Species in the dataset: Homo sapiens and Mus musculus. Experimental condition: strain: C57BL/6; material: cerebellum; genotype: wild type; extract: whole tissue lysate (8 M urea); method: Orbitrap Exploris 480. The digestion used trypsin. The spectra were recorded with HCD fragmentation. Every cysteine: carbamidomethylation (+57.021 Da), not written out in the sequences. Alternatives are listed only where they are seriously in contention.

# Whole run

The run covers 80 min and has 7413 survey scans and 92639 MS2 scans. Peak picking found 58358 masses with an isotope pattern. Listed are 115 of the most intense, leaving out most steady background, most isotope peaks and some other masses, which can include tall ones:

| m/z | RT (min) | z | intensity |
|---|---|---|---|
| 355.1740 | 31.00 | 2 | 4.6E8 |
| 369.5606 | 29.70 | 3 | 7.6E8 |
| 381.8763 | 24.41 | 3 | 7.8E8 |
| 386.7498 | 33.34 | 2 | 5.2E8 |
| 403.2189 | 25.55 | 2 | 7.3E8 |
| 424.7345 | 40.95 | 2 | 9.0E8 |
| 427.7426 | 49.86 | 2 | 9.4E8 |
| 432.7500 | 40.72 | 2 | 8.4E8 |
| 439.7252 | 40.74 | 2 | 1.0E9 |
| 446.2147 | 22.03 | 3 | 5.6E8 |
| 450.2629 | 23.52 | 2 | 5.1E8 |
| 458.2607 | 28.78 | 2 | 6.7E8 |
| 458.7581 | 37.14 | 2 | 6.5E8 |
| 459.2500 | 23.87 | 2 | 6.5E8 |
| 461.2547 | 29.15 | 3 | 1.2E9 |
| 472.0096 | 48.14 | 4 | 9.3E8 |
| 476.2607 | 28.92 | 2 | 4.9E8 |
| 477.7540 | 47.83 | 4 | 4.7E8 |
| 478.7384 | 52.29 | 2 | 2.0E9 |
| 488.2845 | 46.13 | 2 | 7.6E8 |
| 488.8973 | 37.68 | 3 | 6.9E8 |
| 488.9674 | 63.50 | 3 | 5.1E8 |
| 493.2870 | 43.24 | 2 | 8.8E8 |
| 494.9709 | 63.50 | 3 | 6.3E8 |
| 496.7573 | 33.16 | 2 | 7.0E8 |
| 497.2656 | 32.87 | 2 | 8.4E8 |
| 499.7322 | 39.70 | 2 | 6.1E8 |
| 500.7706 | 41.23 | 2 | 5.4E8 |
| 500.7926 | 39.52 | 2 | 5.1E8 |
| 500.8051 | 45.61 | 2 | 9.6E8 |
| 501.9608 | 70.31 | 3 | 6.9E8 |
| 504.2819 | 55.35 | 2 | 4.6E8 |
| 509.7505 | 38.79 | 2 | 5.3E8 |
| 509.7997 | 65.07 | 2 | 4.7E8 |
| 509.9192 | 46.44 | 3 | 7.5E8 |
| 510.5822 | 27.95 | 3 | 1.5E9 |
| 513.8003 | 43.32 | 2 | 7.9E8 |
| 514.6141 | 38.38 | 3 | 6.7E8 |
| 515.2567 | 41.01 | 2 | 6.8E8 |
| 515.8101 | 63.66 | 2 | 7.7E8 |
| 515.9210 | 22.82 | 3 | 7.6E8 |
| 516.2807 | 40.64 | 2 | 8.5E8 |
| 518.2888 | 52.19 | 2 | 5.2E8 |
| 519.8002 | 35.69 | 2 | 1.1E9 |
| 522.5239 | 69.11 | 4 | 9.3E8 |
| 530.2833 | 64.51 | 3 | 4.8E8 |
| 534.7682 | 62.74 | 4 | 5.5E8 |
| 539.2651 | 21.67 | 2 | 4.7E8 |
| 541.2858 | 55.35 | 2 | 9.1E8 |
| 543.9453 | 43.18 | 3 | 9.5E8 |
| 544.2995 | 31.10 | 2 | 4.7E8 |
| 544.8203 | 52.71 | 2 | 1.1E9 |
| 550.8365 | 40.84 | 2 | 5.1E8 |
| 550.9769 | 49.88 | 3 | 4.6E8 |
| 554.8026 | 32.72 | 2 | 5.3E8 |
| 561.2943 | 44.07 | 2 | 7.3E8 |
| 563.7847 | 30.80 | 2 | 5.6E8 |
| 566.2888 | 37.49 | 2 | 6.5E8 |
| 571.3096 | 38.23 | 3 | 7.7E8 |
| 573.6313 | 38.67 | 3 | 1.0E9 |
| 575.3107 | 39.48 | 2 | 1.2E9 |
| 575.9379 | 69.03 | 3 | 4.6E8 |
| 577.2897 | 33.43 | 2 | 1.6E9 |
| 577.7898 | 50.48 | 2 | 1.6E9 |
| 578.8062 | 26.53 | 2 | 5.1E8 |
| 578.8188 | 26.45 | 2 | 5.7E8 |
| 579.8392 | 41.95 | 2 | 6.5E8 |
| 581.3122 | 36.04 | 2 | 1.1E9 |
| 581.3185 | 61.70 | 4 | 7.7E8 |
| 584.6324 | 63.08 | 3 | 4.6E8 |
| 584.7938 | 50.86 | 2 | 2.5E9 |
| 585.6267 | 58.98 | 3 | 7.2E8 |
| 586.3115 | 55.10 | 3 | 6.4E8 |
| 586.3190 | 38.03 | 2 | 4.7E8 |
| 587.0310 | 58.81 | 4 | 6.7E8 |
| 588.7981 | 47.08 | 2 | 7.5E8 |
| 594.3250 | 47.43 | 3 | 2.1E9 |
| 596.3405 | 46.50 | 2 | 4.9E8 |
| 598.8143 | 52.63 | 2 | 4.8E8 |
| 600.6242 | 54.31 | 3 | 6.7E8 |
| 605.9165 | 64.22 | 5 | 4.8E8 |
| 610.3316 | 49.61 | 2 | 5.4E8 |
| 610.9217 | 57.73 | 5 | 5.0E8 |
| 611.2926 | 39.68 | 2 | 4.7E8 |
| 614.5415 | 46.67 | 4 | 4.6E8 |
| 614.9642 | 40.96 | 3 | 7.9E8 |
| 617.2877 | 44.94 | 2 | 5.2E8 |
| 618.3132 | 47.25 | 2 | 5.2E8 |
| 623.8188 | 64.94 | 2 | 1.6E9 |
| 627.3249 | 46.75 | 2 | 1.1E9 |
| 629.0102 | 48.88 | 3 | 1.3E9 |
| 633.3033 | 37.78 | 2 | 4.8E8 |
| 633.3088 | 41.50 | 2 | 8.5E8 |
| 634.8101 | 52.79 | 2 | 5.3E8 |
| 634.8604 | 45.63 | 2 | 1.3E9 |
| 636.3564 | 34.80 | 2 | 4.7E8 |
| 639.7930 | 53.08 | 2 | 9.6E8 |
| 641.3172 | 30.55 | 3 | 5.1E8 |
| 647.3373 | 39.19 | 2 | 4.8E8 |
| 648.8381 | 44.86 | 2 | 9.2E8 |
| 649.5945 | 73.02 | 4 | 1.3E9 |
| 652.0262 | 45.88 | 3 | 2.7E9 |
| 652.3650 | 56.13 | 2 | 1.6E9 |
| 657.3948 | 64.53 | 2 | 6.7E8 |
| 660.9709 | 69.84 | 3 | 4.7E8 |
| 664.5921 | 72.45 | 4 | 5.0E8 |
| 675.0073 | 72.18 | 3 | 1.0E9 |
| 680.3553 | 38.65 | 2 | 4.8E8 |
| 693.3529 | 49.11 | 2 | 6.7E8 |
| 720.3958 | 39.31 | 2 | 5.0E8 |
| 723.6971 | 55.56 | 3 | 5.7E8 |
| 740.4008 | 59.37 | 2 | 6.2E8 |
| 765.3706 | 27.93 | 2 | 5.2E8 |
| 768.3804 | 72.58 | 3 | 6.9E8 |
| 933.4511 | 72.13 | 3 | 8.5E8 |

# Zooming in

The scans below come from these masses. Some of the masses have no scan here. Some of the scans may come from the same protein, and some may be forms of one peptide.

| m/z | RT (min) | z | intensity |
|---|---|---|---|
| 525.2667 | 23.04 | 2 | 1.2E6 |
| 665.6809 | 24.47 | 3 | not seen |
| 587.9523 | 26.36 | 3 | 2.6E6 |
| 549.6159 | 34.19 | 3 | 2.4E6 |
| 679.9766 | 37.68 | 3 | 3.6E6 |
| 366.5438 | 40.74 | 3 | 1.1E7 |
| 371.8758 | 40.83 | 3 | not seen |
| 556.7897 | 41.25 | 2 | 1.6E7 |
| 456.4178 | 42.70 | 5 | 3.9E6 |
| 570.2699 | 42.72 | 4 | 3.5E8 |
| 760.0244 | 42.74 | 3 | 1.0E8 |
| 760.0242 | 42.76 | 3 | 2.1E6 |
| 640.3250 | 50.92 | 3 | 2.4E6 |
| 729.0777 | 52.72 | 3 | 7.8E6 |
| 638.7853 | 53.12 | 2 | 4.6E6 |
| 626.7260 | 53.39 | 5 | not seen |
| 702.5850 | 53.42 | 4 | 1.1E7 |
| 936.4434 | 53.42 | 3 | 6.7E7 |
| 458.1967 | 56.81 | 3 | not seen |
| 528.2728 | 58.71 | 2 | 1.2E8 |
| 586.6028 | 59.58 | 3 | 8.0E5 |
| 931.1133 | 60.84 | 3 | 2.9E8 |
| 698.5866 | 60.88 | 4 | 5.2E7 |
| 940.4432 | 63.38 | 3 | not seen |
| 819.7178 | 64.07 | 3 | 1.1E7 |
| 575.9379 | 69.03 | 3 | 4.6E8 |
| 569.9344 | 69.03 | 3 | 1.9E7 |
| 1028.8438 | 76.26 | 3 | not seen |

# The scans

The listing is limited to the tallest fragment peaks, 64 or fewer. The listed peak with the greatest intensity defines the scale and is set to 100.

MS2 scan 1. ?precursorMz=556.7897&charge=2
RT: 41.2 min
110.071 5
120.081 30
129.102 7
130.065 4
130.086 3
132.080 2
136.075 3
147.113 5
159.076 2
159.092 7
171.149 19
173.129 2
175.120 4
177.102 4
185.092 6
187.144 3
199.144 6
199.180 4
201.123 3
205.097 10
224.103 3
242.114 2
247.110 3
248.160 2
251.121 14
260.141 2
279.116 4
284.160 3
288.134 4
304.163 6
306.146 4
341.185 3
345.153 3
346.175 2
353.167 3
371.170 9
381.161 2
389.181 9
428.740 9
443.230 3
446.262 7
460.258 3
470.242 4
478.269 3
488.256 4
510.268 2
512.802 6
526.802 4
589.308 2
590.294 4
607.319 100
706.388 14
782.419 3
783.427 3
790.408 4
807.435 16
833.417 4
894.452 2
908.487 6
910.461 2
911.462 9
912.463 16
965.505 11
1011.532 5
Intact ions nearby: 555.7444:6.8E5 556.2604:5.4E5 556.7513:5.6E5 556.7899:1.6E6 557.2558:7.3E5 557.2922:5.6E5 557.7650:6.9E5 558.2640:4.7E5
Peak assignments:
* 175.120 = y1
* 510.268 = y4
* 607.319 = y5
* 304.163 = y5²⁺
* 706.388 = y6
* 807.435 = y7
* 908.487 = y8
* 965.505 = y9
* 205.097 = b2
* 306.146 = b3
* 346.175 = y3-NH3
* 589.308 = y5-H2O
* 590.294 = y5-NH3
* 790.408 = y7-NH3
* 288.134 = b3-H2O
* 389.181 = b4-H2O
* 488.256 = b5-H2O
* 833.417 = b8-H2O
* 177.102 = a2
* 159.076 = internal-GT
* 173.129 = internal-TV-CO
* 201.123 = internal-TV
* 120.081 = immonium F
Proposed peptide: FGTTVPFTSR
Match probability: 99%

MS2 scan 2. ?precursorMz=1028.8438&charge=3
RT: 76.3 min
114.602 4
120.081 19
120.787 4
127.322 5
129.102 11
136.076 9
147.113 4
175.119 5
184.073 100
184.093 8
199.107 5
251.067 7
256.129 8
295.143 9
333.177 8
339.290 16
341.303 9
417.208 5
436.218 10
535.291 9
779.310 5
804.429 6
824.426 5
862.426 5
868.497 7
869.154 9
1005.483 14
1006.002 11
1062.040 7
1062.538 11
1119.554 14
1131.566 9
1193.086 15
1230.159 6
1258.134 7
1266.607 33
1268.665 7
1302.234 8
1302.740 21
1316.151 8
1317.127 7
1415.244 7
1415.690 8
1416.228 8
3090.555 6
Peak assignments:
* 147.113 = y1
* 333.177 = y3
* 1268.665 = y11
* 804.429 = y14²⁺
* 1005.483 = y18²⁺
* 1062.040 = y19²⁺
* 1119.554 = y20²⁺
* 1193.086 = y21²⁺
* 1266.607 = y22²⁺
* 1316.151 = y23²⁺
* 256.129 = b2
* 129.102 = y1-H2O
* 436.218 = b4-H2O
* 535.291 = b5-H2O
* 120.081 = immonium F
* 1062.538 = y19²⁺ M+1
Proposed peptide: (ac)-VNPTVFFDITADDEPLGRVSFELFADK
Match probability: 90%

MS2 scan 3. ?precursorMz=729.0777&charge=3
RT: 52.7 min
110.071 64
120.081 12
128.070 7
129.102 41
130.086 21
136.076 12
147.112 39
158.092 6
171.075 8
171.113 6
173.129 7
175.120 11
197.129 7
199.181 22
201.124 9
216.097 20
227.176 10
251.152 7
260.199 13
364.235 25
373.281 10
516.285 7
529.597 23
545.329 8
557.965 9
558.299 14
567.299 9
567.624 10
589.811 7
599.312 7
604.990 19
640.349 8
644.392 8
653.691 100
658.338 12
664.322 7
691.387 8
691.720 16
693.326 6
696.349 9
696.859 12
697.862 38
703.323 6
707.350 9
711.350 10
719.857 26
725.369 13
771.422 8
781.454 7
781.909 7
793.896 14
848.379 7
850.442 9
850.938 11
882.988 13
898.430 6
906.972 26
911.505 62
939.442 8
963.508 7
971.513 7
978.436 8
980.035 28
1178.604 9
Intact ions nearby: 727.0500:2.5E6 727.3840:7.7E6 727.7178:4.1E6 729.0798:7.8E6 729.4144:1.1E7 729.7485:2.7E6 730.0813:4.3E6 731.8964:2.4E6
Peak assignments:
* 147.112 = y1
* 260.199 = y2
* 373.281 = y3
* 545.329 = y5
* 644.392 = y6
* 781.454 = y7
* 882.988 = y16²⁺
* 911.505 = y17²⁺
* 980.035 = y18²⁺
* 653.691 = y18³⁺
* 691.387 = y19³⁺
* 227.176 = b2
* 364.235 = b3
* 1178.604 = b11
* 589.811 = b11²⁺
* 771.422 = b14²⁺
* 906.972 = b17²⁺
* 963.508 = b18²⁺
* 129.102 = y1-H2O
* 130.086 = y1-NH3
* 971.513 = y18-NH3²⁺
* 199.181 = a2
* 110.071 = immonium H
* 691.720 = y19³⁺ M+1
Proposed peptide: ILHGGMIDRQGLLHVGDIIK
Match probability: 99%

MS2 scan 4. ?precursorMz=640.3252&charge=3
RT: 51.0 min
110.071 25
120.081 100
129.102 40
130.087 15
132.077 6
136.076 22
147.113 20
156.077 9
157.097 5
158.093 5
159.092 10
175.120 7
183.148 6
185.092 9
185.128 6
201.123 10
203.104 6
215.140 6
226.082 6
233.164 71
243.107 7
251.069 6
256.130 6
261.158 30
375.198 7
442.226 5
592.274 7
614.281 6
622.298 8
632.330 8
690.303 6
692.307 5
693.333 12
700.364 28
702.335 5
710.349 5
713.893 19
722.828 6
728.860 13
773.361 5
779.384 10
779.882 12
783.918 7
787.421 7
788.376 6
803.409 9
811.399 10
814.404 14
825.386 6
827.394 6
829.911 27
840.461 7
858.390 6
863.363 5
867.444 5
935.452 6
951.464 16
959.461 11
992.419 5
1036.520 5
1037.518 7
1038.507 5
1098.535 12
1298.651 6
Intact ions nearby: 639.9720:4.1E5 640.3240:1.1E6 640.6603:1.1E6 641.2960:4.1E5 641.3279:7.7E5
Peak assignments:
* 147.113 = y1
* 375.198 = y3
* 700.364 = y6
* 814.404 = y7
* 951.464 = y8
* 1098.535 = y9
* 1298.651 = y11
* 728.860 = y13²⁺
* 779.384 = y14²⁺
* 261.158 = b2
* 829.911 = b15²⁺
* 129.102 = y1-H2O
* 130.087 = y1-NH3
* 233.164 = a2
* 185.092 = internal-TT-H2O
* 201.123 = internal-SI
* 203.104 = internal-TT
* 215.140 = internal-LT
* 110.071 = immonium H
* 120.081 = immonium F
* 779.882 = y14²⁺ M+1
Proposed peptide: FLTTASSIFHNPVENNK
Match probability: 99%

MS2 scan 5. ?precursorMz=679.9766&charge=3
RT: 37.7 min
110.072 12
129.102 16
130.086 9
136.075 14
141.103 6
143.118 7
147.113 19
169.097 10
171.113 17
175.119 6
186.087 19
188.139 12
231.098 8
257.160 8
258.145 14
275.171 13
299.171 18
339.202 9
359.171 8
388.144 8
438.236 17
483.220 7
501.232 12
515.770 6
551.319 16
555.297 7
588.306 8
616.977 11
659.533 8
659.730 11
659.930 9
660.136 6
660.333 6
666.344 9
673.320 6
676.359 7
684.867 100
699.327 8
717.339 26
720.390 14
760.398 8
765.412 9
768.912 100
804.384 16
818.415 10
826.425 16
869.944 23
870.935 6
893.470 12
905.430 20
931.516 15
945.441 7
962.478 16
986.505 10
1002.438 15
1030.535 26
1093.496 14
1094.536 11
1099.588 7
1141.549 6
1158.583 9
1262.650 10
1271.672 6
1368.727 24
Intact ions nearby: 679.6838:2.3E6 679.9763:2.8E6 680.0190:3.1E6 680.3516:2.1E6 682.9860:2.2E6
Peak assignments:
* 175.119 = y1
* 588.306 = y5
* 804.384 = y7
* 905.430 = y8
* 1093.496 = y10
* 717.339 = b6
* 359.171 = b6²⁺
* 945.441 = b8
* 1002.438 = b9
* 699.327 = b6-H2O
Proposed peptide: ARDCLTPMGMTSENVAER
Match probability: 90%
Looks chimeric with: LGQSDPAPLQHQVDIYQK (3+), giving y1 147.113, b2 171.113, y2 275.171, b3 299.171, y3 438.236, b5 501.232, y4 551.319, y5 666.344, y6 765.412, y7 893.470, y8 1030.535, y9 1158.583, y10 1271.672, y11 1368.727

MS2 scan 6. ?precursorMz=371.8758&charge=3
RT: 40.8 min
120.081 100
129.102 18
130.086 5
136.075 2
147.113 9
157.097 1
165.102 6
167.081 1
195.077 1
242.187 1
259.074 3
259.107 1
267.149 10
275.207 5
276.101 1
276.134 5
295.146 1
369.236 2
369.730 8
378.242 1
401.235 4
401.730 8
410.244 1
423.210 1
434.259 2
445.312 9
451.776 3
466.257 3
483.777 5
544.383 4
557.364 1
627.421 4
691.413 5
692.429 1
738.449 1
Peak assignments:
* 147.113 = y1
* 275.207 = y2
* 445.312 = y4
* 544.383 = y5
* 691.413 = y6
* 410.244 = y7²⁺
* 483.777 = y8²⁺
* 295.146 = b2
* 423.210 = b3
* 129.102 = y1-H2O
* 130.086 = y1-NH3
* 627.421 = y6-CH4SO
* 378.242 = y7-CH4SO²⁺
* 401.730 = y7-NH3²⁺
* 451.776 = y8-CH4SO²⁺
* 267.149 = a2
* 157.097 = internal-VG
* 242.187 = internal-LK
* 276.101 = internal-QM(ox)
* 276.134 = internal-FQ
* 120.081 = immonium F
Proposed peptide: FFQM(ox)VGLKK
Match probability: 99%

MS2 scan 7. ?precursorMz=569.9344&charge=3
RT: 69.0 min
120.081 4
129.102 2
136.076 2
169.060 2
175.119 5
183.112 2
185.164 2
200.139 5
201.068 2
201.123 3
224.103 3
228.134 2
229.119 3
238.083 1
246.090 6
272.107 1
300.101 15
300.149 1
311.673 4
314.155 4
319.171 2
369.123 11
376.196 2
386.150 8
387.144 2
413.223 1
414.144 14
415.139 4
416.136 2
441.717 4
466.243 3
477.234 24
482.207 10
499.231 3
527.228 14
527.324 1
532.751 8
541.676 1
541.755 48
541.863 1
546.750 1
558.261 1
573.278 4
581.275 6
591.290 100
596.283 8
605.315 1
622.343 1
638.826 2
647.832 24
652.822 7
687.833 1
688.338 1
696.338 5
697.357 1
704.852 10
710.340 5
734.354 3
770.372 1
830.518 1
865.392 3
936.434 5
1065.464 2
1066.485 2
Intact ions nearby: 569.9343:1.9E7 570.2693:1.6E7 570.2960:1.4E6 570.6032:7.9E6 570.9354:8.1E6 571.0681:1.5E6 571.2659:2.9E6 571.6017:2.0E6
Peak assignments:
* 175.119 = y1
* 319.171 = y3
* 466.243 = y4
* 622.343 = y5
* 311.673 = y5²⁺
* 376.196 = y6²⁺
* 441.717 = y7²⁺
* 477.234 = y8²⁺
* 541.755 = y9²⁺
* 591.290 = y10²⁺
* 647.832 = y11²⁺
* 704.852 = y12²⁺
* 770.372 = y13²⁺
* 169.060 = b2
* 300.101 = b3
* 414.144 = b4
* 527.228 = b5
* 605.315 = y5-NH3
* 734.354 = y6-NH3
* 865.392 = y7-NH3
* 936.434 = y8-NH3
* 532.751 = y9-H2O²⁺
* 638.826 = y11-H2O²⁺
* 696.338 = y12-NH3²⁺
* 272.107 = a3
* 386.150 = a4
* 499.231 = a5
* 200.139 = internal-NI-CO
* 201.123 = internal-VE-CO
* 228.134 = internal-NI
* 229.119 = internal-VE
* 246.090 = internal-MN
* 120.081 = immonium F
Proposed peptide: (pyro)-EGMNIVEAMERFGSR
Match probability: 75%

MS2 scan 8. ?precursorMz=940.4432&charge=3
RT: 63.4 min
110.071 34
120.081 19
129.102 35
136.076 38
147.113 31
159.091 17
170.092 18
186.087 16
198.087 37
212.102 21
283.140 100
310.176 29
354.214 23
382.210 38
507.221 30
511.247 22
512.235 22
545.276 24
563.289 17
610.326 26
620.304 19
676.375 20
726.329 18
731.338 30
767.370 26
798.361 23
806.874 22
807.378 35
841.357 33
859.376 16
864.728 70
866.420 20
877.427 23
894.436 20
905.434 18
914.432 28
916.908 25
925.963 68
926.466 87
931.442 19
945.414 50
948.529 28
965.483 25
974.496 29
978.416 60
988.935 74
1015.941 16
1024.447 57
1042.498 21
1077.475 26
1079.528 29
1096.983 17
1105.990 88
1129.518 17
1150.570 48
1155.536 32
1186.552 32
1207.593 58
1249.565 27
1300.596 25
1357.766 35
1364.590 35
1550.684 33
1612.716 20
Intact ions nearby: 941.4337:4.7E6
Peak assignments:
* 147.113 = y1
* 507.221 = y4
* 620.304 = y5
* 767.370 = y6
* 914.432 = y7
* 1042.498 = y8
* 1129.518 = y9
* 1186.552 = y10
* 1300.596 = y11
* 1612.716 = y14
* 806.874 = y14²⁺
* 563.289 = b6
* 676.375 = b7
* 382.210 = b8²⁺
* 894.436 = b9
* 965.483 = b10
* 1079.528 = b11
* 1150.570 = b12
* 1207.593 = b13
* 129.102 = y1-H2O
* 798.361 = y14-NH3²⁺
* 545.276 = b6-H2O
* 212.102 = internal-GPG
* 110.071 = immonium H
* 120.081 = immonium F
* 807.378 = y14²⁺ M+1
Proposed peptide: HTGPGILSMANAGPNTNGSQFFICT(fo)AK
Match probability: 90%

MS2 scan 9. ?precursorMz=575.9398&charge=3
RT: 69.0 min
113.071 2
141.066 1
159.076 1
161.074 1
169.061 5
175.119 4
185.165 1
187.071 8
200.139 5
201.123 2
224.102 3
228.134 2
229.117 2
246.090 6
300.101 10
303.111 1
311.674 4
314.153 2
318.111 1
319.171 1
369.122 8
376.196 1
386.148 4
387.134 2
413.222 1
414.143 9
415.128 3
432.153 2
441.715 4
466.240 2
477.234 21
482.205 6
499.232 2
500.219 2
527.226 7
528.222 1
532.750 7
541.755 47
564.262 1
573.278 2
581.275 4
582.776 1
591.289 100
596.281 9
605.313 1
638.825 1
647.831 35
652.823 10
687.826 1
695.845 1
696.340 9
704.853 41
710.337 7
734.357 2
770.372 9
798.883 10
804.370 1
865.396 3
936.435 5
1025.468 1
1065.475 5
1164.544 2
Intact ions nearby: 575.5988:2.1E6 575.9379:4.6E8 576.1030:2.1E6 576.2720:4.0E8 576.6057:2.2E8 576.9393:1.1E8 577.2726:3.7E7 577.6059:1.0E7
Peak assignments:
* 175.119 = y1
* 319.171 = y3
* 466.240 = y4
* 311.674 = y5²⁺
* 376.196 = y6²⁺
* 441.715 = y7²⁺
* 477.234 = y8²⁺
* 541.755 = y9²⁺
* 591.289 = y10²⁺
* 647.831 = y11²⁺
* 704.853 = y12²⁺
* 770.372 = y13²⁺
* 798.883 = y14²⁺
* 187.071 = b2
* 318.111 = b3
* 432.153 = b4
* 605.313 = y5-NH3
* 734.357 = y6-NH3
* 865.396 = y7-NH3
* 936.435 = y8-NH3
* 1065.475 = y9-NH3
* 532.750 = y9-H2O²⁺
* 1164.544 = y10-NH3
* 582.776 = y10-NH3²⁺
* 638.825 = y11-H2O²⁺
* 695.845 = y12-H2O²⁺
* 696.340 = y12-NH3²⁺
* 169.061 = b2-H2O
* 300.101 = b3-H2O
* 414.143 = b4-H2O
* 415.128 = b4-NH3
* 527.226 = b5-H2O
* 159.076 = a2
* 200.139 = internal-NI-CO
* 201.123 = internal-VE-CO
* 228.134 = internal-NI
* 229.117 = internal-VE
* 246.090 = internal-MN
* 303.111 = internal-GMN
* 564.262 = internal-MERF
Proposed peptide: EGMNIVEAMERFGSR
Match probability: 99%

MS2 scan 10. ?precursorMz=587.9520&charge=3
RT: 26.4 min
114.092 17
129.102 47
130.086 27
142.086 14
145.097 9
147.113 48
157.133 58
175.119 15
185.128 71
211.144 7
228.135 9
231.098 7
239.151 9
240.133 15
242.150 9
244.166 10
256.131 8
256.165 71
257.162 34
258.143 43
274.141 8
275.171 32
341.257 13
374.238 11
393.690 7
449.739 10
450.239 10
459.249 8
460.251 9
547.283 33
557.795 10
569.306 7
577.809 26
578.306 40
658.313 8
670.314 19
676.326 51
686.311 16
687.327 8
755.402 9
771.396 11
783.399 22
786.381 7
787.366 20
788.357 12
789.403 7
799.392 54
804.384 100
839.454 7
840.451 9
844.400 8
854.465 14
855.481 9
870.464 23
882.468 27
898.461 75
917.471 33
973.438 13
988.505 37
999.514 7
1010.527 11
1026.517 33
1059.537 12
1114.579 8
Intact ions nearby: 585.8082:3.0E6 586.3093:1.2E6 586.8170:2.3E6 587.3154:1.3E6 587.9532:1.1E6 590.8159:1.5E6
Peak assignments:
* 147.113 = y1
* 547.283 = y4
* 274.141 = y4²⁺
* 676.326 = y5
* 789.403 = y6
* 228.135 = b2
* 844.400 = b7
* 973.438 = b8
* 129.102 = y1-H2O
* 130.086 = y1-NH3
* 658.313 = y5-H2O
* 771.396 = y6-H2O
Proposed peptide: QVREMEAELEDERK
Match probability: 90%
Looks chimeric with: LAAIQESGVER (2+), giving y1 175.119, b2 185.128, b3 256.165, y4 460.251, y7 804.384, y8 917.471, y9 988.505, y10 1059.537

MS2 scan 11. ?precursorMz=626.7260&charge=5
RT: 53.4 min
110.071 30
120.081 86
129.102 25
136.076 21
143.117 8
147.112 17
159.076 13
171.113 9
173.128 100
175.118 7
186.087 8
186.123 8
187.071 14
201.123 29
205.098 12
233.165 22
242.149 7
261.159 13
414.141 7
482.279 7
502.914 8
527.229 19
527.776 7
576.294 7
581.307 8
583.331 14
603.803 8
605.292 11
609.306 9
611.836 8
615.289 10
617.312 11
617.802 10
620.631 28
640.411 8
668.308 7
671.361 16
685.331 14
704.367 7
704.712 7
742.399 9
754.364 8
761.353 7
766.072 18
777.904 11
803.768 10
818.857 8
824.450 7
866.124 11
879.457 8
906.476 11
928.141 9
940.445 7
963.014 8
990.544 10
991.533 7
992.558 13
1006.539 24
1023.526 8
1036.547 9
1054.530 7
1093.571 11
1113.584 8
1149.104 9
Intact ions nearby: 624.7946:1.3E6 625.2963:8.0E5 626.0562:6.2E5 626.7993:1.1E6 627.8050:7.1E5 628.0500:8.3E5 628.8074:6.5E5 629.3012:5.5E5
Peak assignments:
* 175.118 = y1
* 482.279 = y4
* 583.331 = y5
* 1036.547 = y10
* 1093.571 = y11
* 777.904 = y15²⁺
* 906.476 = y17²⁺
* 963.014 = y18²⁺
* 1006.539 = y19²⁺
* 671.361 = y19³⁺
* 1113.584 = y21²⁺
* 1149.104 = y22²⁺
* 866.124 = y25³⁺
* 928.141 = y27³⁺
* 201.123 = b2
* 173.128 = a2
* 143.117 = internal-AV-CO
* 159.076 = internal-TG
* 171.113 = internal-AV
* 186.087 = internal-QG
* 187.071 = internal-GE
* 205.098 = internal-FG
* 233.165 = internal-IF-CO
* 242.149 = internal-AAV
* 261.159 = internal-IF
* 110.071 = immonium H
* 120.081 = immonium F
Proposed peptide: SIFGEDALAN(deam)VSIEKPVHQGPDAAVTGHIR
Match probability: 85%

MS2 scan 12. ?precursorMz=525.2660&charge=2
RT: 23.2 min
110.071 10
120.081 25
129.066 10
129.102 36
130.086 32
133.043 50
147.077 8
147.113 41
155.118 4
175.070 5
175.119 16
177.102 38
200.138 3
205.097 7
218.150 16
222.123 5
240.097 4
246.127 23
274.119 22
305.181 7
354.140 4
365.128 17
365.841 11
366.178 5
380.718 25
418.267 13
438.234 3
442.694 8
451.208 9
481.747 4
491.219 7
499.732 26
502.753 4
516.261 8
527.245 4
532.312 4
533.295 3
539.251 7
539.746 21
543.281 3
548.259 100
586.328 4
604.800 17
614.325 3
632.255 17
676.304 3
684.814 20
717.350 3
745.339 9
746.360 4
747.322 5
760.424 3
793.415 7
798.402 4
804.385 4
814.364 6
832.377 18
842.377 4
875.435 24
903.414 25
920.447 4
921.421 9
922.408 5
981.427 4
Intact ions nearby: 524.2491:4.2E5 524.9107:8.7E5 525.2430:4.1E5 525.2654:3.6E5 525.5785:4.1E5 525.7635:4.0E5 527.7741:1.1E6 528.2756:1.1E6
Peak assignments:
* 147.113 = y1
* 218.150 = y2
* 305.181 = y3
* 418.267 = y4
* 533.295 = y5
* 760.424 = y7
* 380.718 = y7²⁺
* 438.234 = y8²⁺
* 481.747 = y9²⁺
* 175.070 = b2
* 632.255 = b6
* 745.339 = b7
* 832.377 = b8
* 903.414 = b9
* 129.102 = y1-H2O
* 130.086 = y1-NH3
* 200.138 = y2-H2O
* 814.364 = b8-H2O
* 147.077 = a2
* 717.350 = a7
* 804.385 = a8
* 516.261 = p-H2O²⁺
Proposed peptide: SSDARDLSAK
Match probability: 98%

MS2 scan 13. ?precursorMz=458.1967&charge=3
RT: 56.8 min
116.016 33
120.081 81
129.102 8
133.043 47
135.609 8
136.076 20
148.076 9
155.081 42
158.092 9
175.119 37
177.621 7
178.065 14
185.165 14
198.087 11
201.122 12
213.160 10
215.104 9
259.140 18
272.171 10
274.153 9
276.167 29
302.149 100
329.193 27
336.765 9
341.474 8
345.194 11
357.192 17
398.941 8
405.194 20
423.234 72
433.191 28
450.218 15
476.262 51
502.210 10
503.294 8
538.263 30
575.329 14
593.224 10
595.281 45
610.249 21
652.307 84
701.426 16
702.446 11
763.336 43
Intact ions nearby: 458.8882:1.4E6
Peak assignments:
* 175.119 = y1
* 276.167 = y2
* 423.234 = y3
* 538.263 = y4
* 595.281 = y5
* 652.307 = y6
* 155.081 = b2
* 302.149 = b3
* 433.191 = b4
* 593.224 = b5
* 158.092 = y1-NH3
* 259.140 = y2-NH3
* 763.336 = y7-NH3
* 274.153 = a3
* 405.194 = a4
* 120.081 = immonium F
* 133.043 = immonium C(cam)
Proposed peptide: PGFMCQGGDFTR
Match probability: 99%

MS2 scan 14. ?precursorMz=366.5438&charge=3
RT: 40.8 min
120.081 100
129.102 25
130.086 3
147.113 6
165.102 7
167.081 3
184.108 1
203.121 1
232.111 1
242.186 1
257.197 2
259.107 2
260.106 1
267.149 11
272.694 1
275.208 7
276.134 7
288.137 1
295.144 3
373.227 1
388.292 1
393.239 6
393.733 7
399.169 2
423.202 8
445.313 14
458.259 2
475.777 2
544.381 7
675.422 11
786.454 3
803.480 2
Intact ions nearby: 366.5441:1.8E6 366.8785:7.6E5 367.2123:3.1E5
Compared with scan 6, this peptide measures about 16.00 Da lighter. Shared peaks include scan 6's b2, b3, y1, y2, y4 and y5. Shifted by that mass, divided by the ion's charge: scan 6's y6 to 675.422, y8²⁺ to 475.777.
Peak assignments:
* 147.113 = y1
* 275.208 = y2
* 388.292 = y3
* 445.313 = y4
* 544.381 = y5
* 272.694 = y5²⁺
* 675.422 = y6
* 803.480 = y7
* 475.777 = y8²⁺
* 295.144 = b2
* 423.202 = b3
* 129.102 = y1-H2O
* 130.086 = y1-NH3
* 257.197 = y2-H2O
* 786.454 = y7-NH3
* 393.733 = y7-NH3²⁺
* 267.149 = a2
* 232.111 = internal-QM-CO
* 242.186 = internal-LK
* 260.106 = internal-QM
* 276.134 = internal-FQ
* 288.137 = internal-MVG
* 120.081 = immonium F
Proposed peptide: FFQMVGLKK
Match probability: 99%

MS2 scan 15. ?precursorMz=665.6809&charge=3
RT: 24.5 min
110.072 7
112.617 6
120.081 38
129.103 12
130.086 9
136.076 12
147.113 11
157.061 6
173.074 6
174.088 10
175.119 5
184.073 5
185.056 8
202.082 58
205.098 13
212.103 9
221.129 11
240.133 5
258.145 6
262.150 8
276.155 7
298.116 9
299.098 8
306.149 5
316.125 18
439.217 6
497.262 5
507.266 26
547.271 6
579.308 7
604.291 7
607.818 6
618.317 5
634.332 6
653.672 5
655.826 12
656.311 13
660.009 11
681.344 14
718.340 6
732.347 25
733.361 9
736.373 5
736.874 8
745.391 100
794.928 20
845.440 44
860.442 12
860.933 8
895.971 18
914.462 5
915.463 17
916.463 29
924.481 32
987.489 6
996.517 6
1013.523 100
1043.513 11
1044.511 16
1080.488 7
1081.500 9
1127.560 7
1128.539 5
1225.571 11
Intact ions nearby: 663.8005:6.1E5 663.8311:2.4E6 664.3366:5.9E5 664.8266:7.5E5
Against scan 1, the neutral mass is about 882.46 Da heavier. Shared peaks include that scan's b2 and b3. Moved by the same mass, divided by the ion's charge: scan 1's y5²⁺ to 745.391 (y12²⁺ here).
Peak assignments:
* 147.113 = y1
* 276.155 = y2
* 745.391 = y12²⁺
* 794.928 = y13²⁺
* 845.440 = y14²⁺
* 895.971 = y15²⁺
* 924.481 = y16²⁺
* 205.098 = b2
* 306.149 = b3
* 860.442 = b15²⁺
* 129.103 = y1-H2O
* 130.086 = y1-NH3
* 258.145 = y2-H2O
* 736.874 = y12-NH3²⁺
* 916.463 = b16-NH3²⁺
* 660.009 = p-NH3³⁺
* 120.081 = immonium F
Proposed peptide: FGTTVPFTSRKPREDEK
Match probability: 90%

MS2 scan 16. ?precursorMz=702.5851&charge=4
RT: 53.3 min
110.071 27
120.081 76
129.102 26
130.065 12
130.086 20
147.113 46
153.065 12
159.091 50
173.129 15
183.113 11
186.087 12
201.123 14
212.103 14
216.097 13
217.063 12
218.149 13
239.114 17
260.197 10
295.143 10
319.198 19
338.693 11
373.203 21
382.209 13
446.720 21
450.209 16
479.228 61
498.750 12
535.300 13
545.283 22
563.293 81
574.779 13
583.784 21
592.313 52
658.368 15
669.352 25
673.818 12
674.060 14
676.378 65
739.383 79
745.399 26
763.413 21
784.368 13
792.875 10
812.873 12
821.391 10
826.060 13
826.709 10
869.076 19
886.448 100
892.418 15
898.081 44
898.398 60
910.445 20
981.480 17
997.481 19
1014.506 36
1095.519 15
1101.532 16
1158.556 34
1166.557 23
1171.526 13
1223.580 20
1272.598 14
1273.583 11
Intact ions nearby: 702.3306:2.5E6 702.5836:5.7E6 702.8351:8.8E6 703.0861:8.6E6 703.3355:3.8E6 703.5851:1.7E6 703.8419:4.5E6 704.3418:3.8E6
Against scan 8, this peptide measures about 12.00 Da lighter. The peaks in common include that scan's b6, b7, b8²⁺ and y1.
Peak assignments:
* 147.113 = y1
* 218.149 = y2
* 319.198 = y3
* 479.228 = y4
* 592.313 = y5
* 739.383 = y6
* 886.448 = y7
* 1014.506 = y8
* 1101.532 = y9
* 1158.556 = y10
* 1272.598 = y11
* 792.875 = y14²⁺
* 821.391 = y15²⁺
* 239.114 = b2
* 450.209 = b5
* 563.293 = b6
* 676.378 = b7
* 338.693 = b7²⁺
* 763.413 = b8
* 382.209 = b8²⁺
* 910.445 = b9
* 981.480 = b10
* 1095.519 = b11
* 1166.557 = b12
* 583.784 = b12²⁺
* 1223.580 = b13
* 129.102 = y1-H2O
* 130.086 = y1-NH3
* 201.123 = y2-NH3
* 997.481 = y8-NH3
* 498.750 = y8-H2O²⁺
* 784.368 = y14-NH3²⁺
* 812.873 = y15-NH3²⁺
* 545.283 = b6-H2O
* 658.368 = b7-H2O
* 745.399 = b8-H2O
* 373.203 = b8-H2O²⁺
* 446.720 = b9-H2O²⁺
* 574.779 = b12-H2O²⁺
* 535.300 = a6
* 186.087 = internal-AN
* 212.103 = internal-PN
* 216.097 = internal-NT
* 295.143 = internal-FF
* 110.071 = immonium H
* 120.081 = immonium F
Proposed peptide: HTGPGILSM(ox)ANAGPNTNGSQFFICTAK
Match probability: 99%

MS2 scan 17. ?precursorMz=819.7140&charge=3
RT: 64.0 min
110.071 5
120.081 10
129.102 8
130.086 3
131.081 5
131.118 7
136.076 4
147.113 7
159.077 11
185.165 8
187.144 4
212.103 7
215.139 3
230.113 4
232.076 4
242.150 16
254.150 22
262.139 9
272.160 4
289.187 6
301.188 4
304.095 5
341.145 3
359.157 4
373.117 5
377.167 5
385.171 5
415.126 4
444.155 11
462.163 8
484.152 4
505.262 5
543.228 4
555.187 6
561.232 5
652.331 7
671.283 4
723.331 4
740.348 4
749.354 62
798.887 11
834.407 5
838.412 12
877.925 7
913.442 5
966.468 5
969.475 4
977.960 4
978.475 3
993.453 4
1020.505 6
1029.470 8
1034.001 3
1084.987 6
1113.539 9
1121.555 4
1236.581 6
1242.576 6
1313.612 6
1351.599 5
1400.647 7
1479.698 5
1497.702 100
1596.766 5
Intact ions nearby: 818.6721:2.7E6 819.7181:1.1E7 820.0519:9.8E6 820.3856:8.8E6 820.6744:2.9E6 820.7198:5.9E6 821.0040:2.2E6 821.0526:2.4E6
Peak assignments:
* 147.113 = y1
* 262.139 = y2
* 377.167 = y3
* 505.262 = y4
* 652.331 = y5
* 838.412 = y6
* 966.468 = y7
* 1113.539 = y8
* 1242.576 = y9
* 1313.612 = y10
* 1400.647 = y11
* 1497.702 = y12
* 749.354 = y12²⁺
* 1596.766 = y13
* 798.887 = y13²⁺
* 834.407 = y14²⁺
* 877.925 = y15²⁺
* 913.442 = y16²⁺
* 977.960 = y17²⁺
* 215.139 = b2
* 129.102 = y1-H2O
* 130.086 = y1-NH3
* 359.157 = y3-H2O
* 1479.698 = y12-H2O
* 740.348 = y12-H2O²⁺
* 187.144 = a2
* 131.081 = internal-AS-CO
* 159.077 = internal-AS
* 212.103 = internal-ASA-H2O
* 230.113 = internal-ASA
* 242.150 = internal-LQ
* 385.171 = internal-PSAE
* 120.081 = immonium F
Proposed peptide: TLQCEASAVPSAEFQWFKDDK
Match probability: 99%

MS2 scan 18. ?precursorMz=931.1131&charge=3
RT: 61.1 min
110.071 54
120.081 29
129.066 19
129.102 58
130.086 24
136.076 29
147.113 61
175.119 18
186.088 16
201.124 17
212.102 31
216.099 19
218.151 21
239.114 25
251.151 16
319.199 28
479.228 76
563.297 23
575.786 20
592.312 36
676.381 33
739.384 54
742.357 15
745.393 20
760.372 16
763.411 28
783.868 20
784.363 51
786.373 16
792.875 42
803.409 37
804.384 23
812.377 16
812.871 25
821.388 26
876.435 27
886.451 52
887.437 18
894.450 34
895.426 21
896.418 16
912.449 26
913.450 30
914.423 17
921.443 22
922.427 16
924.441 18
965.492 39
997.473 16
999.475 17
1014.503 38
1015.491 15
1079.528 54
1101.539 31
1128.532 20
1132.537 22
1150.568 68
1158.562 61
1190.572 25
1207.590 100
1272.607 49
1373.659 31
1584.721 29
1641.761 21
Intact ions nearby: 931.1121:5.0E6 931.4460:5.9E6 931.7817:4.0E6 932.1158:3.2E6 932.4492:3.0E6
Compared with scan 16, the neutral mass is about 15.99 Da lighter. The peaks in common include that scan's y6, y7, y8, y9, y10, y11, y14²⁺ and y15²⁺. Shifted by that mass, divided by the ion's charge: that scan's b9 to 894.450, b10 to 965.492, b11 to 1079.528, b12 to 1150.568, b12²⁺ to 575.786.
Peak assignments:
* 147.113 = y1
* 218.151 = y2
* 319.199 = y3
* 479.228 = y4
* 592.312 = y5
* 739.384 = y6
* 886.451 = y7
* 1014.503 = y8
* 1101.539 = y9
* 1158.562 = y10
* 1272.607 = y11
* 1373.659 = y12
* 792.875 = y14²⁺
* 1641.761 = y15
* 821.388 = y15²⁺
* 239.114 = b2
* 563.297 = b6
* 676.381 = b7
* 763.411 = b8
* 894.450 = b9
* 965.492 = b10
* 1079.528 = b11
* 1150.568 = b12
* 575.786 = b12²⁺
* 1207.590 = b13
* 760.372 = b16²⁺
* 129.102 = y1-H2O
* 130.086 = y1-NH3
* 201.124 = y2-NH3
* 997.473 = y8-NH3
* 783.868 = y14-H2O²⁺
* 784.363 = y14-NH3²⁺
* 812.377 = y15-H2O²⁺
* 812.871 = y15-NH3²⁺
* 745.393 = b8-H2O
* 876.435 = b9-H2O
* 1190.572 = b13-NH3
* 129.066 = internal-AG
* 186.088 = internal-AN
* 212.102 = internal-PN
* 216.099 = internal-NT
* 110.071 = immonium H
* 120.081 = immonium F
Proposed peptide: HTGPGILSMANAGPNTNGSQFFICTAK
Match probability: 99%

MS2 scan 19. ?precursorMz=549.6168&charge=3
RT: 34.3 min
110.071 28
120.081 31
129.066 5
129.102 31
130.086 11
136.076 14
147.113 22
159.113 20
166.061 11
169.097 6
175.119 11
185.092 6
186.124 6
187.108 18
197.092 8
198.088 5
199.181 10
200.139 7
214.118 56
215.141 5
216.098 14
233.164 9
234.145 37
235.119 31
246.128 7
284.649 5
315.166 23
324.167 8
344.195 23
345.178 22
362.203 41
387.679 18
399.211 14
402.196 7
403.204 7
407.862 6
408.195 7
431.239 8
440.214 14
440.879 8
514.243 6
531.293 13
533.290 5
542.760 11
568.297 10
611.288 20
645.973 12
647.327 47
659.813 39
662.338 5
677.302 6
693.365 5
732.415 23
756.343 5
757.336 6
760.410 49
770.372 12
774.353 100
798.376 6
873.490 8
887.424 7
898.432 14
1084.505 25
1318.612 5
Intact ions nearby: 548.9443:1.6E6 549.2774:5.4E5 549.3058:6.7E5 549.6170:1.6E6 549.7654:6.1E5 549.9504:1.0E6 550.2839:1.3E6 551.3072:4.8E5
Peak assignments:
* 175.119 = y1
* 399.211 = y3
* 514.243 = y4
* 677.302 = y5
* 774.353 = y6
* 387.679 = y6²⁺
* 887.424 = y7
* 533.290 = b4
* 647.327 = b5
* 324.167 = b5²⁺
* 760.410 = b6
* 873.490 = b7
* 693.365 = b11²⁺
* 756.343 = y6-H2O
* 757.336 = y6-NH3
* 315.166 = b5-H2O²⁺
* 732.415 = a6
* 110.071 = immonium H
* 136.076 = immonium Y
Proposed peptide: NRYVNILPYDHSR
Match probability: 99%

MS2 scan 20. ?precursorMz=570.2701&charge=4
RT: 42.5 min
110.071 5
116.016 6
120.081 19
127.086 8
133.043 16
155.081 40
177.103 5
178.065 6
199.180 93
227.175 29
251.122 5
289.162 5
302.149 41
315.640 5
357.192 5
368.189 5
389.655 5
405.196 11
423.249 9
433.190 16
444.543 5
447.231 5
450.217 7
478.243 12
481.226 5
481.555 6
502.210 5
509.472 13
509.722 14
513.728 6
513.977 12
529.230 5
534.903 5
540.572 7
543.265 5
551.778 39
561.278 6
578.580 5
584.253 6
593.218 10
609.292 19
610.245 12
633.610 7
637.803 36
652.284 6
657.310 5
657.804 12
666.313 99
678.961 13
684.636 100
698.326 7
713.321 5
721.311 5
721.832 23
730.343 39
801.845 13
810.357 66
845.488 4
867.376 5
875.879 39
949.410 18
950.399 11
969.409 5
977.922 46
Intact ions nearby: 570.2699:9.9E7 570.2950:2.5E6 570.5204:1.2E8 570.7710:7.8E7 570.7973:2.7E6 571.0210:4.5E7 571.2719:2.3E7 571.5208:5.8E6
Peak assignments:
* 289.162 = y3
* 447.231 = y5
* 561.278 = y6
* 698.326 = y7
* 478.243 = y9²⁺
* 551.778 = y10²⁺
* 368.189 = y10³⁺
* 609.292 = y11²⁺
* 637.803 = y12²⁺
* 666.313 = y13²⁺
* 444.543 = y13³⁺
* 730.343 = y14²⁺
* 810.357 = y15²⁺
* 540.572 = y15³⁺
* 875.879 = y16²⁺
* 584.253 = y16³⁺
* 949.410 = y17²⁺
* 977.922 = y18²⁺
* 652.284 = y18³⁺
* 684.636 = y19³⁺
* 513.728 = y19⁴⁺
* 227.175 = b2
* 543.265 = y6-H2O
* 657.310 = y13-H2O²⁺
* 657.804 = y13-NH3²⁺
* 721.832 = y14-NH3²⁺
* 801.845 = y15-NH3²⁺
* 969.409 = y18-NH3²⁺
* 199.180 = a2
* 127.086 = internal-PG-CO
* 155.081 = internal-PG
* 302.149 = internal-PGF
* 433.190 = internal-PGFM
* 593.218 = internal-PGFMC
* 110.071 = immonium H
* 120.081 = immonium F
* 133.043 = immonium C(cam)
* 513.977 = y19⁴⁺ M+1
Proposed peptide: IIPGFMCQGGDFTRHNGTGGR
Match probability: 99%

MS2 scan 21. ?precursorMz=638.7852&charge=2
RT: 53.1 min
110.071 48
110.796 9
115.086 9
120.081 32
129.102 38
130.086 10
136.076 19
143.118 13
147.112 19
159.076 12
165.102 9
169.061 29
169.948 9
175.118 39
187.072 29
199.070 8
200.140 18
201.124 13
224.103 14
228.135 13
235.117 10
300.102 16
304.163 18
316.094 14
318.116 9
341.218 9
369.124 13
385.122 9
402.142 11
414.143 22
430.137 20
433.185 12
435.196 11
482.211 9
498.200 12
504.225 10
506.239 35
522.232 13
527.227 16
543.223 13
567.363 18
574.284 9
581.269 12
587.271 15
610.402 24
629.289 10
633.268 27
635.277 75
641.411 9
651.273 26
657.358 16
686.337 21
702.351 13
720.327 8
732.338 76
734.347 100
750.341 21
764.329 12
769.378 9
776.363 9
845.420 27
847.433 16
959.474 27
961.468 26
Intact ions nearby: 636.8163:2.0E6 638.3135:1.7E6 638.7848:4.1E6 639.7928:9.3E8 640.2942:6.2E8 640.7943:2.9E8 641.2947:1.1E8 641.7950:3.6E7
Peak assignments:
* 175.118 = y1
* 304.163 = y2
* 435.196 = y3
* 506.239 = y4
* 635.277 = y5
* 734.347 = y6
* 847.433 = y7
* 961.468 = y8
* 169.061 = b2
* 316.094 = b3
* 430.137 = b4
* 543.223 = b5
* 402.142 = a4
Proposed peptide: (pyro)-EGM(ox)NIVEAMER
Match probability: 75%

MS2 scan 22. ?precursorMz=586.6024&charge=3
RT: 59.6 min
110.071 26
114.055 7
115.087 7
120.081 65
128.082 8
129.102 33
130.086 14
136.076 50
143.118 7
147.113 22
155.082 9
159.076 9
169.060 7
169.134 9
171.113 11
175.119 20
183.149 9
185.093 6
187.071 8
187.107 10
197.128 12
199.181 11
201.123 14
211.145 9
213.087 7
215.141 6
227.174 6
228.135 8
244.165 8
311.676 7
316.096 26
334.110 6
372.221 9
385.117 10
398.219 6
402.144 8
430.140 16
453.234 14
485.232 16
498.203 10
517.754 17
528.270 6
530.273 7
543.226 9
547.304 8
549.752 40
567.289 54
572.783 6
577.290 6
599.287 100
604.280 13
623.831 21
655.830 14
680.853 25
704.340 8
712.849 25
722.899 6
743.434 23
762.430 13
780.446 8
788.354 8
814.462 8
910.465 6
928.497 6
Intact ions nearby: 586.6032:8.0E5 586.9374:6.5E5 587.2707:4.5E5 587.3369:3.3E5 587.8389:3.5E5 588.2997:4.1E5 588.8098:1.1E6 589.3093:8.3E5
Against scan 9, the neutral mass is about 31.99 Da heavier. Recurring here: scan 9's b2, y1 and y5²⁺.
Peak assignments:
* 175.119 = y1
* 311.676 = y5²⁺
* 485.232 = y8²⁺
* 549.752 = y9²⁺
* 599.287 = y10²⁺
* 655.830 = y11²⁺
* 712.849 = y12²⁺
* 187.071 = b2
* 334.110 = b3
* 453.234 = y8-CH4SO²⁺
* 517.754 = y9-CH4SO²⁺
* 567.289 = y10-CH4SO²⁺
* 623.831 = y11-CH4SO²⁺
* 680.853 = y12-CH4SO²⁺
* 704.340 = y12-NH3²⁺
* 169.060 = b2-H2O
* 316.096 = b3-H2O
* 430.140 = b4-H2O
* 543.226 = b5-H2O
* 159.076 = a2
* 120.081 = immonium F
Proposed peptide: EGM(ox)NIVEAM(ox)ERFGSR
Match probability: 99%

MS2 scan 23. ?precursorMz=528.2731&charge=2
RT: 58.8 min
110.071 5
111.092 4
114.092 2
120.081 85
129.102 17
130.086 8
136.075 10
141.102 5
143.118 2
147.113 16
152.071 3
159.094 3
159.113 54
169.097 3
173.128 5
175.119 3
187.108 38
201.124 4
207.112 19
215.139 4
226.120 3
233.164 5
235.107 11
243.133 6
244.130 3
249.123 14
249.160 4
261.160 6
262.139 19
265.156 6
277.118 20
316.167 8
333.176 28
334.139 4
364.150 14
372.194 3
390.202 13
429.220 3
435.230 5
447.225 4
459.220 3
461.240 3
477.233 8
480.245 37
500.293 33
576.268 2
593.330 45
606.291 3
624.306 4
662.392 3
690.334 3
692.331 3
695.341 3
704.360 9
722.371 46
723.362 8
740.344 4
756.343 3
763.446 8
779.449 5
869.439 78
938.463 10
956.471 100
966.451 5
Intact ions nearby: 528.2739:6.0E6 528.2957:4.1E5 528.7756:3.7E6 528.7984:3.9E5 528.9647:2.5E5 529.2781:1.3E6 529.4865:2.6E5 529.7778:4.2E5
Peak assignments:
* 147.113 = y1
* 262.139 = y2
* 333.176 = y3
* 480.245 = y4
* 593.330 = y5
* 722.371 = y6
* 869.439 = y7
* 956.471 = y8
* 187.108 = b2
* 129.102 = y1-H2O
* 130.086 = y1-NH3
* 244.130 = y2-H2O
* 704.360 = y6-H2O
* 938.463 = y8-H2O
* 169.097 = b2-H2O
* 316.167 = b3-H2O
* 159.113 = a2
* 207.112 = internal-SF-CO
* 215.139 = internal-EL-CO
* 233.164 = internal-LF-CO
* 235.107 = internal-SF
* 243.133 = internal-EL
* 249.123 = internal-FE-CO
* 261.160 = internal-LF
* 277.118 = internal-FE
* 334.139 = internal-FAD
* 364.150 = internal-SFE
* 372.194 = internal-FEL-H2O
* 390.202 = internal-FEL
* 447.225 = internal-LFAD
* 461.240 = internal-ELFA
* 477.233 = internal-SFEL
* 120.081 = immonium F
Proposed peptide: VSFELFADK
Match probability: 99%

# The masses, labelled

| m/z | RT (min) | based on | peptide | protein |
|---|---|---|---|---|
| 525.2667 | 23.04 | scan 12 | SSDARDLSAK | Pvalb |
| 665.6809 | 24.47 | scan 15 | FGTTVPFTSRKPREDEK | Pals2 |
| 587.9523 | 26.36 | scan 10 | QVREMEAELEDERK | Myh9 |
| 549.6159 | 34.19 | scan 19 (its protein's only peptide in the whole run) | NRYVNILPYDHSR | PTPRA (rests on one peptide) |
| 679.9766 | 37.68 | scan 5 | ARDCLTPMGMTSENVAER | Acaa1a |
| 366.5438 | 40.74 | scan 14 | FFQMVGLKK | Pvalb |
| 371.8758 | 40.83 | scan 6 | FFQM(ox)VGLKK | Pvalb |
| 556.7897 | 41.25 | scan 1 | FGTTVPFTSR | Pals2 |
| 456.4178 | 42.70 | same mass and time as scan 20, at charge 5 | IIPGFMCQGGDFTRHNGTGGR | Ppia |
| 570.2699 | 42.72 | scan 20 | IIPGFMCQGGDFTRHNGTGGR | Ppia |
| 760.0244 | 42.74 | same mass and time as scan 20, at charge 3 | IIPGFMCQGGDFTRHNGTGGR | Ppia |
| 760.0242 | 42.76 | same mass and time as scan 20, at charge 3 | IIPGFMCQGGDFTRHNGTGGR | Ppia |
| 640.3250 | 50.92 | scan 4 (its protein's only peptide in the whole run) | FLTTASSIFHNPVENNK | Mterf2 (rests on one peptide) |
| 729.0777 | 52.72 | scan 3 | ILHGGMIDRQGLLHVGDIIK | Pals2 |
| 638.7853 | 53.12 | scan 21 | (pyro)-EGM(ox)NIVEAMER (uncertain) | Ppia, if the peptide is right |
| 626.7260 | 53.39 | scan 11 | SIFGEDALAN(deam)VSIEKPVHQGPDAAVTGHIR | Copb1 |
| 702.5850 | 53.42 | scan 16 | HTGPGILSM(ox)ANAGPNTNGSQFFICTAK | Ppia |
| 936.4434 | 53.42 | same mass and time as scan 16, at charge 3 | HTGPGILSM(ox)ANAGPNTNGSQFFICTAK | Ppia |
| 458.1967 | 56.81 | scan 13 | PGFMCQGGDFTR | Ppia (or a close relative) |
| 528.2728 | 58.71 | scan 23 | VSFELFADK | Ppia |
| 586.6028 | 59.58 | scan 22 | EGM(ox)NIVEAM(ox)ERFGSR | Ppia |
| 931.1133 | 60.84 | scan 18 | HTGPGILSMANAGPNTNGSQFFICTAK | Ppia |
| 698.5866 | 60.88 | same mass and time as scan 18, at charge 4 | HTGPGILSMANAGPNTNGSQFFICTAK | Ppia |
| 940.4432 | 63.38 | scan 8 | HTGPGILSMANAGPNTNGSQFFICT(fo)AK | Ppia |
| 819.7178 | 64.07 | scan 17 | TLQCEASAVPSAEFQWFKDDK | Ntm |
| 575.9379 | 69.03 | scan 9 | EGMNIVEAMERFGSR | Ppia |
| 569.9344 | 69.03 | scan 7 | (pyro)-EGMNIVEAMERFGSR (uncertain) | Ppia, if the peptide is right |
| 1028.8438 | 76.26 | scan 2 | (ac)-VNPTVFFDITADDEPLGRVSFELFADK | Ppia |

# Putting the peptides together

- Scans 1, 3 and 15: 3 peptides of Protein PALS2 (Pals2, Q9JLB0). These scans cover residues 156-175 and 379-395 of its 553 residues.
- Scans 2, 8, 9, 13, 16, 18, 20, 22 and 23: 6 peptides of Peptidyl-prolyl cis-trans isomerase A (Ppia, P17742). These scans cover residues 2-28, 56-76, 92-118 and 134-148 of its 164 residues. 1 of the peptides could also come from a close relative. Scans 7 and 21 may belong here too.
- Scans 6, 12 and 14: 2 peptides of Parvalbumin alpha (Pvalb, P32848). These scans cover residues 30-38 and 72-81 of its 110 residues.